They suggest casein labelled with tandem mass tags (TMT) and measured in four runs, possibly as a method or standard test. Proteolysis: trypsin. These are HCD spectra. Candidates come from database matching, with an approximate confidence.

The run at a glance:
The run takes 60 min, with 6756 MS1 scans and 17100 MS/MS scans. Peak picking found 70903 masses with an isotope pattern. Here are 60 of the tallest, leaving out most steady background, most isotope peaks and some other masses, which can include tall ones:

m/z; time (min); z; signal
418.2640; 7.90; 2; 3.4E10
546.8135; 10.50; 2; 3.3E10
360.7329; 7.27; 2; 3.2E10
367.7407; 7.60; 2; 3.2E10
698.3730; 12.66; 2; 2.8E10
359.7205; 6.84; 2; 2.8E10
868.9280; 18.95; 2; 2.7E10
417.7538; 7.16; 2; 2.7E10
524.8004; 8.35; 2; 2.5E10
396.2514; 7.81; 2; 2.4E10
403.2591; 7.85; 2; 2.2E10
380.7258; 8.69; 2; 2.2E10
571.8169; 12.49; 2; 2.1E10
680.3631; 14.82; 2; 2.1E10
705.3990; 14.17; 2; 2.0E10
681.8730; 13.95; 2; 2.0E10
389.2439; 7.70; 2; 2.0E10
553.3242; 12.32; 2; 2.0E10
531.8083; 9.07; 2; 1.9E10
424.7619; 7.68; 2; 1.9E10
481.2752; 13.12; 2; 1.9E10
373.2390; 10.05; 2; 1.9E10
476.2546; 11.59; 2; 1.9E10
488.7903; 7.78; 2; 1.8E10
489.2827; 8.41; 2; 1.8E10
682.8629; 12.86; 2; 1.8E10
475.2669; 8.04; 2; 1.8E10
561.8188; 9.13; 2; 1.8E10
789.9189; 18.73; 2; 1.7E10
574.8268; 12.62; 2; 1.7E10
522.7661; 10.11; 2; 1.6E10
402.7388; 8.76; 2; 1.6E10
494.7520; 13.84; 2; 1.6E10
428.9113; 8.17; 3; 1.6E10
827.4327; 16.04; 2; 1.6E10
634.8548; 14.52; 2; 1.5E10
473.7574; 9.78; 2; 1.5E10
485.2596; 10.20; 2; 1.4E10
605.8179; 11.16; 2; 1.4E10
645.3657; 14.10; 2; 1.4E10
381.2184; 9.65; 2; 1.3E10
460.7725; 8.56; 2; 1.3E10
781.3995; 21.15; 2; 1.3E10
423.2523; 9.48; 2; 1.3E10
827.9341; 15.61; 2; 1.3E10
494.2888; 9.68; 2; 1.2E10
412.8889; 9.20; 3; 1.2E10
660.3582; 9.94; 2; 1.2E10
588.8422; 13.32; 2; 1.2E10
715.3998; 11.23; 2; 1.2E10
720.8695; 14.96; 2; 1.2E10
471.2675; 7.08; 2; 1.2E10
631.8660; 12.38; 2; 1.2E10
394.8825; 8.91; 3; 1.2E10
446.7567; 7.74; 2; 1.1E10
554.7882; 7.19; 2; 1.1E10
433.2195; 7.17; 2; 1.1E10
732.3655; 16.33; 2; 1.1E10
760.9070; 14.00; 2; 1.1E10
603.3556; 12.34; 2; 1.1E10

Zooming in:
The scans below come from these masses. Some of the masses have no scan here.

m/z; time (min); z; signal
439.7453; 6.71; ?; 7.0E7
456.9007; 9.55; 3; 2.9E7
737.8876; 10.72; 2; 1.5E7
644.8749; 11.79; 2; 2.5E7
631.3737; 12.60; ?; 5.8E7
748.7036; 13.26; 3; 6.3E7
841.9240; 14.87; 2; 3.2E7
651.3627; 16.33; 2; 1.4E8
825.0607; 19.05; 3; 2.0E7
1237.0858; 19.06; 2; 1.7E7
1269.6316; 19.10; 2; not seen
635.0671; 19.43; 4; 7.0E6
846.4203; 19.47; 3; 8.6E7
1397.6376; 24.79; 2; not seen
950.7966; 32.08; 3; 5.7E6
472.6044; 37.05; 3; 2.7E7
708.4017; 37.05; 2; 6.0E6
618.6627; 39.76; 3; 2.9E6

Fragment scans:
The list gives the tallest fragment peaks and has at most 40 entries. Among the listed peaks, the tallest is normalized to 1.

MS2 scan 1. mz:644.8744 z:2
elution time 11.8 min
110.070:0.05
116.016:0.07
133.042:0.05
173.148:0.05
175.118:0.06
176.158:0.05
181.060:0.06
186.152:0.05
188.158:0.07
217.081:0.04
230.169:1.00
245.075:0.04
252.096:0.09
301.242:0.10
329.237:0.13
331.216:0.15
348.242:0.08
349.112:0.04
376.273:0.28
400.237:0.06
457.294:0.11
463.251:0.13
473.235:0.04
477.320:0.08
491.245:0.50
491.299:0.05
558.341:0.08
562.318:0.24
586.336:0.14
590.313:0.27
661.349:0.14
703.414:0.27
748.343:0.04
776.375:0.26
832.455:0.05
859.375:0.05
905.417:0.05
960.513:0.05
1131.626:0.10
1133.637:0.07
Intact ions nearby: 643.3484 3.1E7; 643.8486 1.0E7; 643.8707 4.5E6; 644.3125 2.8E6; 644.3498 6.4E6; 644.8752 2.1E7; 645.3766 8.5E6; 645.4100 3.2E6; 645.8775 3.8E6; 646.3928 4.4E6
Annotation: intact tag 230.169 | a(1) 301.242 | b(1) 329.237 | y(1) 376.273 | b(2) 457.294 | y(2) 477.320 | a(3) 558.341 | b(3) 586.336 | y(4) 703.414 | y(5) 832.455 | y(6) 960.513
Rank 1: (+229.16)-VQEPETK(+229.16)
Posterior probability: 99%

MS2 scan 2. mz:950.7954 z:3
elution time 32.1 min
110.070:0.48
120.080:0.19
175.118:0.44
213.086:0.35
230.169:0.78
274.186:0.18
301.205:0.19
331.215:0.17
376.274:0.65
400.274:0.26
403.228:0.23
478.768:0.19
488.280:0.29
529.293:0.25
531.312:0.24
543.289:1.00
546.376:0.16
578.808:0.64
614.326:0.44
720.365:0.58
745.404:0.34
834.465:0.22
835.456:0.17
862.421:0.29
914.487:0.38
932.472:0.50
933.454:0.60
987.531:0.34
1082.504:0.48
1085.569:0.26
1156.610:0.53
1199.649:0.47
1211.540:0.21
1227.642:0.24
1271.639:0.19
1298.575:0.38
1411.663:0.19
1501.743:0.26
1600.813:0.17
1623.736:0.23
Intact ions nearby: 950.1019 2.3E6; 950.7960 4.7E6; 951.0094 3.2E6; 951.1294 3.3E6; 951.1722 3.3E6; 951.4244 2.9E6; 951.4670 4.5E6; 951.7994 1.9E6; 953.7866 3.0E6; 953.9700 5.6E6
Annotation: y(1) 175.118 | internal PD 213.086 | intact tag 230.169 | b(6)^2 478.768 | y(4) 488.280 | b(7)^2 543.289 | b(8)^2 578.808 | b(9)^2 614.326 | b(11)^2 720.365 | y(8) 862.421 | y(10) 1082.504 | b(7) 1085.569 | b(8) 1156.610 | a(9) 1199.649 | y(11) 1211.540 | b(9) 1227.642 | y(12) 1298.575 | y(13) 1411.663 | y(15) 1623.736
Rank 1: (+229.16)-LRQEAEEAAPDLSEGYSTADELAR
Posterior probability: 90%

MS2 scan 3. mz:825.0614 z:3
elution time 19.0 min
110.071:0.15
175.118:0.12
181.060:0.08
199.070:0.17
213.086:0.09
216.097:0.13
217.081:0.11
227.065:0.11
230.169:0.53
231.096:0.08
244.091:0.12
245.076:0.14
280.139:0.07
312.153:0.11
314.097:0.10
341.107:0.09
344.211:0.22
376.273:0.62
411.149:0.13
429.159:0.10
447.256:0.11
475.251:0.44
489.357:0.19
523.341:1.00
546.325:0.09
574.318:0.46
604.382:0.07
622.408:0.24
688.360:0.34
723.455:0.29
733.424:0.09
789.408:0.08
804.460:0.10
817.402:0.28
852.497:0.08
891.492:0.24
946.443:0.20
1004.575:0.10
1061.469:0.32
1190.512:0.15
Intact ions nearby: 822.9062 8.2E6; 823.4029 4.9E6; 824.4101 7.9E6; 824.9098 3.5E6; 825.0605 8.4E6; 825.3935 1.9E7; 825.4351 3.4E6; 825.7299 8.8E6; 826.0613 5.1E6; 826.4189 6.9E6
Annotation: internal ES-H2O 199.070 | internal TE-H2O 213.086 | internal SQ 216.097 | internal ES 217.081 | internal ED-H2O 227.065 | intact tag 230.169 | internal TE 231.096 | internal NE 244.091 | internal ED 245.076 | b(1) 344.211 | y(1) 376.273 | a(2) 447.256 | b(2) 475.251 | y(2) 523.341 | a(3) 546.325 | b(3) 574.318 | y(3) 622.408 | b(4) 688.360 | y(4) 723.455 | a(5) 789.408 | b(5) 817.402 | y(5) 852.497 | b(6) 946.443 | b(7) 1061.469 | b(8) 1190.512
Rank 1: (+229.16)-NMVNEEDESQDTETVFK(+229.16)
Posterior probability: 99%

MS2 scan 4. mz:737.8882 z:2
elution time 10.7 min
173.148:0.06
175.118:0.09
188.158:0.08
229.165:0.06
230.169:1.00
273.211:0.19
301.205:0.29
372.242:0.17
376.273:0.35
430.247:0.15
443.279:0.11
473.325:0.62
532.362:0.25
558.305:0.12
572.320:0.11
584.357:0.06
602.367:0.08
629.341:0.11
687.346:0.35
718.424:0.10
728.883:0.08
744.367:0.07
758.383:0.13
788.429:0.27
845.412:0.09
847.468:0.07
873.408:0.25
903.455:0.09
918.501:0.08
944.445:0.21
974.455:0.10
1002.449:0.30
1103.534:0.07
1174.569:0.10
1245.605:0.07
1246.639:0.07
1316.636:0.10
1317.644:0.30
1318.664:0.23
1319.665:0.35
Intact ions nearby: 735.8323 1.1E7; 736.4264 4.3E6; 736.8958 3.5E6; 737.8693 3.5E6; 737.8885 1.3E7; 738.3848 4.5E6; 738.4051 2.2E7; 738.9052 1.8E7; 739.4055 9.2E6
Annotation: intact tag 230.169 | a(1) 273.211 | b(1) 301.205 | b(2) 372.242 | y(1) 376.273 | b(3) 443.279 | y(2) 473.325 | b(4) 572.320 | y(3)-H2O 584.357 | y(3) 602.367 | b(5) 687.346 | parent-H2O^2 728.883 | b(6) 744.367 | y(5) 788.429 | a(7) 845.412 | b(7) 873.408 | y(6) 903.455 | a(8) 974.455 | b(8) 1002.449 | y(8) 1103.534 | y(9) 1174.569
Rank 1: (+229.16)-AAAEDGEEPK(+229.16)
Posterior probability: 99%

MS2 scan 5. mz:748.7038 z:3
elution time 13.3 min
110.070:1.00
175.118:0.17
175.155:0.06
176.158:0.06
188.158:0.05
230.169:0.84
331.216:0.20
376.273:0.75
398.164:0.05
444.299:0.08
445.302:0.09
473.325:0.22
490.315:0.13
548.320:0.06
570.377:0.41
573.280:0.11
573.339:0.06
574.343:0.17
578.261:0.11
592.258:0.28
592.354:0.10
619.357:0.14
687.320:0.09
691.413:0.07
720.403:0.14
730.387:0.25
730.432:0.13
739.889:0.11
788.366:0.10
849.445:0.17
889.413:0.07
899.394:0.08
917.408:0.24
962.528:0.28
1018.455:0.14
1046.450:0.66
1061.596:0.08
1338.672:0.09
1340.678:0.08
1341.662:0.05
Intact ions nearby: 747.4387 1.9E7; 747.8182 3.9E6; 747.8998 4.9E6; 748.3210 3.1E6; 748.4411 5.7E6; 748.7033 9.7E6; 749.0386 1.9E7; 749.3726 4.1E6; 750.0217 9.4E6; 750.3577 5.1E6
Annotation: immonium H 110.070 | intact tag 230.169 | y(1) 376.273 | y(2) 490.315 | b(3) 573.280 | b(8)^2 592.258 | y(3) 619.357 | b(4) 687.320 | y(4) 720.403 | b(5) 788.366 | y(5) 849.445 | a(6) 889.413 | b(6)-H2O 899.394 | b(6) 917.408 | y(6) 962.528 | a(7) 1018.455 | b(7) 1046.450 | y(7) 1061.596
Rank 1: (+229.16)-NNDNTEEHVLETENK(+229.16)
Posterior probability: 99%

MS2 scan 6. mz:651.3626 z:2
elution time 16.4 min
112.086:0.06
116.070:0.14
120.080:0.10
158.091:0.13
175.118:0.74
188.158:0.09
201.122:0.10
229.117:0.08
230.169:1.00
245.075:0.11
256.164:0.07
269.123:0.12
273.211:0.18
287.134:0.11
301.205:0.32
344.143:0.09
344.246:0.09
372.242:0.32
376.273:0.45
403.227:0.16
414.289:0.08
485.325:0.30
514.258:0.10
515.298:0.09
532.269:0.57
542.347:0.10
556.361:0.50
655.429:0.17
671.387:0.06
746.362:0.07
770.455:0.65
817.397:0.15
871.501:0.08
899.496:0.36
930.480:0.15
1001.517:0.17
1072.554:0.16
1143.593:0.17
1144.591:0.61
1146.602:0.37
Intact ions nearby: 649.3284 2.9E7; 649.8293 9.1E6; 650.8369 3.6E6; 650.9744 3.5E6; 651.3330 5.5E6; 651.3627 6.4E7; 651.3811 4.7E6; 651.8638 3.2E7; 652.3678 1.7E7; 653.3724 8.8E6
Annotation: immonium R-NH3 112.086 | y(1)-NH3 158.091 | y(1) 175.118 | internal EV-CO 201.122 | internal EV 229.117 | intact tag 230.169 | internal DE 245.075 | internal ALA 256.164 | a(1) 273.211 | y(2)-NH3 287.134 | b(1) 301.205 | internal VDE 344.143 | a(2) 344.246 | b(2) 372.242 | y(3) 403.227 | b(3) 485.325 | y(4)-H2O 514.258 | y(4) 532.269 | b(4) 556.361 | b(5) 655.429 | y(6) 746.362 | b(6) 770.455 | y(7) 817.397 | a(7) 871.501 | b(7) 899.496 | y(8) 930.480 | y(9) 1001.517
Rank 1: (+229.16)-AALAVDEVER
Posterior probability: 99%

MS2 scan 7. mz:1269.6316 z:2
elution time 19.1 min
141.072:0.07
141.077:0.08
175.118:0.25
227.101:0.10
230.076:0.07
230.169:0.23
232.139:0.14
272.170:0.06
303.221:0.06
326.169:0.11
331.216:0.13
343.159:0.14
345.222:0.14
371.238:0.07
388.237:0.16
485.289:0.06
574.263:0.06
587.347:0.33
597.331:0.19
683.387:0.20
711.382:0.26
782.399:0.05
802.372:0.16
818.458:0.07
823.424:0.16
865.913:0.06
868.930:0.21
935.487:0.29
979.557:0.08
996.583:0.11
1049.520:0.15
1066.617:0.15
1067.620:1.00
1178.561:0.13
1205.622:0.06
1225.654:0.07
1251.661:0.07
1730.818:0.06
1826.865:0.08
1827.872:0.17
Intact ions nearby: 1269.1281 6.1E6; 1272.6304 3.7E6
Annotation: y(1) 175.118 | intact tag 230.169 | y(2) 272.170 | a(1) 303.221 | internal PEV 326.169 | b(1) 331.216 | y(3) 371.238 | b(2) 388.237 | b(3) 485.289 | y(5) 597.331 | a(5) 683.387 | b(5) 711.382 | y(7) 823.424 | y(9) 1049.520 | y(10) 1178.561 | y(16) 1826.865 | y(16)+i 1827.872
Rank 1: (+229.16)-TGPPEPPPLEDEPEPEPEVPR picked at isotope +1
Posterior probability: 99%

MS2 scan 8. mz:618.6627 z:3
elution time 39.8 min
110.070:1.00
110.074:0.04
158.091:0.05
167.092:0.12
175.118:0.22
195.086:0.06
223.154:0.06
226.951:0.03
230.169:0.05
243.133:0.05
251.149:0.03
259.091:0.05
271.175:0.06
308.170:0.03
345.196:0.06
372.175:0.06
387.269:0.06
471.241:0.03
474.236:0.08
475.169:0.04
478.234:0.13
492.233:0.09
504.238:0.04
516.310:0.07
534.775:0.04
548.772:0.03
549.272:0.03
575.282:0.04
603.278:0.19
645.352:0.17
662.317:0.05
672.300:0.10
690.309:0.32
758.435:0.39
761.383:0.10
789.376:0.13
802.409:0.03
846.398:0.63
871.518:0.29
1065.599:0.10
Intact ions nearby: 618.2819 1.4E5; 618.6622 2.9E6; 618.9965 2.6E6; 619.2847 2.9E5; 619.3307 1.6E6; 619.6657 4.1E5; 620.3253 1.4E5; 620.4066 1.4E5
Annotation: immonium H 110.070 | y(1)-NH3 158.091 | internal GH-CO 167.092 | y(1) 175.118 | internal GH 195.086 | internal HL-CO 223.154 | intact tag 230.169 | internal LE 243.133 | internal HL 251.149 | internal EE 259.091 | y(2)-NH3 271.175 | internal GHL 308.170 | b(1) 345.196 | internal LEE 372.175 | y(3) 387.269 | internal LEEV 471.241 | b(2) 474.236 | b(7)^2 492.233 | y(4) 516.310 | b(8)^2 548.772 | b(8)^2+i 549.272 | a(3) 575.282 | b(3) 603.278 | y(5) 645.352 | a(4) 662.317 | b(4)-H2O 672.300 | b(4) 690.309 | y(6) 758.435 | a(5) 761.383 | b(5) 789.376 | b(6) 846.398 | y(7) 871.518 | y(9) 1065.599
Rank 1: (+229.16)-DEESVGHLLEEVLR
Posterior probability: 99%

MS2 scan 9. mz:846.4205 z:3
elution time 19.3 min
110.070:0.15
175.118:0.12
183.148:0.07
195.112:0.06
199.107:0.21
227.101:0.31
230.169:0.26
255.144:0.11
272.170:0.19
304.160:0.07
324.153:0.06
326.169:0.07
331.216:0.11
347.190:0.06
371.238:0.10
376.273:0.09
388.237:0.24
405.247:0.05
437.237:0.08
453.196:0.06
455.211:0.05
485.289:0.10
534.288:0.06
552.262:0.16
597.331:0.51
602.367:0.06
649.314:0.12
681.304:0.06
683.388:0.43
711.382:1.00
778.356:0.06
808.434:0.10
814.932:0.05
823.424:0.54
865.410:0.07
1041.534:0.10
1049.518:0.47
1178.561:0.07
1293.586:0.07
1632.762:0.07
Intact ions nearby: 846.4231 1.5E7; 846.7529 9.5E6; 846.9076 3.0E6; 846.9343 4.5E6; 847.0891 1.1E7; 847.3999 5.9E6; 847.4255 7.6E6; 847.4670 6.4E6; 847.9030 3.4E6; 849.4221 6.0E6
Annotation: y(1) 175.118 | internal PP 195.112 | internal PE-CO 199.107 | internal PE 227.101 | intact tag 230.169 | y(2)-NH3 255.144 | y(2) 272.170 | internal PPE 324.153 | internal PEV 326.169 | b(1) 331.216 | y(3) 371.238 | b(2) 388.237 | internal PPPL 405.247 | internal PPLE 437.237 | internal EPEP 453.196 | internal PLED 455.211 | b(3) 485.289 | internal PPPLE 534.288 | internal PPLED 552.262 | y(5) 597.331 | internal PPPLED 649.314 | internal PPLEDE 681.304 | a(5) 683.388 | b(5) 711.382 | b(6) 808.434 | y(7) 823.424 | y(15)^2 865.410 | y(9) 1049.518 | y(10) 1178.561 | y(11) 1293.586 | y(14) 1632.762
Rank 1: (+229.16)-TGPPEPPPLEDEPEPEPEVPR
Posterior probability: 99%

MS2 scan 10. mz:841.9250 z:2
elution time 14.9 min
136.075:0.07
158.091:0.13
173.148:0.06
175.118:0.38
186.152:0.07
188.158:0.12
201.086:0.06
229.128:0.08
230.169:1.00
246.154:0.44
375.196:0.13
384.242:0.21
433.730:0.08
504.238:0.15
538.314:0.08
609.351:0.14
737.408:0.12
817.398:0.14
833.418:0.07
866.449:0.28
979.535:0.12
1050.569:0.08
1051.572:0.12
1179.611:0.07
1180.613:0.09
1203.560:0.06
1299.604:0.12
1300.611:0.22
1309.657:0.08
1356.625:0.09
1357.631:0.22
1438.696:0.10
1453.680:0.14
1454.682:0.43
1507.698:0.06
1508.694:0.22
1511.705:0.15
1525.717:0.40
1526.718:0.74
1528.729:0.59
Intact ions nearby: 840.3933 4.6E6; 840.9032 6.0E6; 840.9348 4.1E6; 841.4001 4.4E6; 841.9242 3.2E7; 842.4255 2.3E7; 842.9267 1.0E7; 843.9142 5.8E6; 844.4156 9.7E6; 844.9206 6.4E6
Annotation: y(1)-NH3 158.091 | y(1) 175.118 | y(2)-NH3 229.128 | intact tag 230.169 | y(2) 246.154 | y(3) 375.196 | b(2) 384.242 | y(4) 504.238 | b(4) 538.314 | b(5) 609.351 | b(6) 737.408 | y(7) 817.398 | parent-NH3^2 833.418 | b(7) 866.449 | b(8) 979.535 | b(9) 1050.569 | b(10) 1179.611 | b(10)+i 1180.613 | y(12) 1299.604 | y(13) 1356.625
Rank 1: (+229.16)-PGPGAQELAEEEAR
Posterior probability: 90%

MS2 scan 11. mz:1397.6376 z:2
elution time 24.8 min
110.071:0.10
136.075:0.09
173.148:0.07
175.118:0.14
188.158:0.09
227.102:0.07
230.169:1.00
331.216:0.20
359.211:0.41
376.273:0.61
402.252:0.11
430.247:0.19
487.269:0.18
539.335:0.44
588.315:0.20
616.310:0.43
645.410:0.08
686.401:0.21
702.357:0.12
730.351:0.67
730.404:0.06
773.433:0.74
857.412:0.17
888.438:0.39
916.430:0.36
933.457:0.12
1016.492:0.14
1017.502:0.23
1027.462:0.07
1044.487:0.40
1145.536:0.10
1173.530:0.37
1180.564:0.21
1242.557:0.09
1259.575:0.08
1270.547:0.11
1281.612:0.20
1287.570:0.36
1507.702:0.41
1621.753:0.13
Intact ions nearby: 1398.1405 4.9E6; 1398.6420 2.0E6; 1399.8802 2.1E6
Annotation: immonium Y 136.075 | internal PE 227.102 | intact tag 230.169 | a(1) 331.216 | b(1) 359.211 | y(1) 376.273 | a(2) 402.252 | b(2) 430.247 | b(3) 487.269 | y(2) 539.335 | a(4) 588.315 | b(4) 616.310 | y(3) 686.401 | a(5) 702.357 | b(5) 730.351 | y(4) 773.433 | a(6) 888.438 | b(6) 916.430 | a(7) 1016.492 | y(6) 1017.502 | b(7)-NH3 1027.462 | b(7) 1044.487 | a(8) 1145.536 | b(8) 1173.530 | y(7) 1180.564 | a(9) 1259.575 | b(9)-NH3 1270.547 | y(8) 1281.612 | b(9) 1287.570 | y(10) 1507.702 | y(11) 1621.753
Rank 1: (+229.16)-EAGENWQENPETYEDSFYK(+229.16)
Posterior probability: 99%

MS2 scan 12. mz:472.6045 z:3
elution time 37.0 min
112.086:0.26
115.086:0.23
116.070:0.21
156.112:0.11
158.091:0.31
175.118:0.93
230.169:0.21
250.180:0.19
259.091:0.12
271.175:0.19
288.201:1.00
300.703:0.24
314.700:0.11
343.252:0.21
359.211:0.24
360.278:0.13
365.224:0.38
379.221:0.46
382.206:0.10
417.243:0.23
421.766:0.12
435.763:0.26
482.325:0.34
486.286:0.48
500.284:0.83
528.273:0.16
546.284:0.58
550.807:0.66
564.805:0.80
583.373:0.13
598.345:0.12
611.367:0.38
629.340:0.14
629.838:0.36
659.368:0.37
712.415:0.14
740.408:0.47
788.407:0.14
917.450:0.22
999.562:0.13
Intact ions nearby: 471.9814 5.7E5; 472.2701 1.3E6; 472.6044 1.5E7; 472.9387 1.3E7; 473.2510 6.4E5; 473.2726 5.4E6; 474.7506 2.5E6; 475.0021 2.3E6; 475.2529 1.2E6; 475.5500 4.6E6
Annotation: immonium R-NH3 112.086 | y(1)-NH3 158.091 | y(1) 175.118 | intact tag 230.169 | b(2)^2 250.180 | internal EE 259.091 | y(2)-NH3 271.175 | y(2) 288.201 | b(3)^2 314.700 | b(1) 343.252 | b(4)^2 379.221 | y(3) 417.243 | b(5)^2 435.763 | b(2)-NH3 482.325 | b(6)^2 500.284 | y(4)-H2O 528.273 | y(4) 546.284 | b(7)^2 564.805 | b(3)-NH3 611.367 | y(5) 659.368 | b(4)-NH3 740.408 | y(6) 788.407 | y(7) 917.450 | b(6) 999.562
Rank 1: (+229.16)-LREEIEELR
Posterior probability: 99%

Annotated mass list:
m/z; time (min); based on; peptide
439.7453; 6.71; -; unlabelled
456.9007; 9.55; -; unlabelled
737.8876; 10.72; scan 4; (+229.16)-AAAEDGEEPK(+229.16)
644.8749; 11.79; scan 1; (+229.16)-VQEPETK(+229.16)
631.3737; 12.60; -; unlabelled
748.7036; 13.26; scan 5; (+229.16)-NNDNTEEHVLETENK(+229.16)
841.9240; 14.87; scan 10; (+229.16)-PGPGAQELAEEEAR
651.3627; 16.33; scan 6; (+229.16)-AALAVDEVER
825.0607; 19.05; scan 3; (+229.16)-NMVNEEDESQDTETVFK(+229.16)
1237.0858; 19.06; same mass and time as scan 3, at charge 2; (+229.16)-NMVNEEDESQDTETVFK(+229.16)
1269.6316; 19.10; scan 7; (+229.16)-TGPPEPPPLEDEPEPEPEVPR picked at isotope +1
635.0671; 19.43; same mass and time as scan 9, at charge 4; (+229.16)-TGPPEPPPLEDEPEPEPEVPR
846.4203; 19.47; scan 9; (+229.16)-TGPPEPPPLEDEPEPEPEVPR
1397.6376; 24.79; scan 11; (+229.16)-EAGENWQENPETYEDSFYK(+229.16)
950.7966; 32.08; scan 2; (+229.16)-LRQEAEEAAPDLSEGYSTADELAR
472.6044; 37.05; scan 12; (+229.16)-LREEIEELR
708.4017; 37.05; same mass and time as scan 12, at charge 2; (+229.16)-LREEIEELR
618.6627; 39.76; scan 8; (+229.16)-DEESVGHLLEEVLR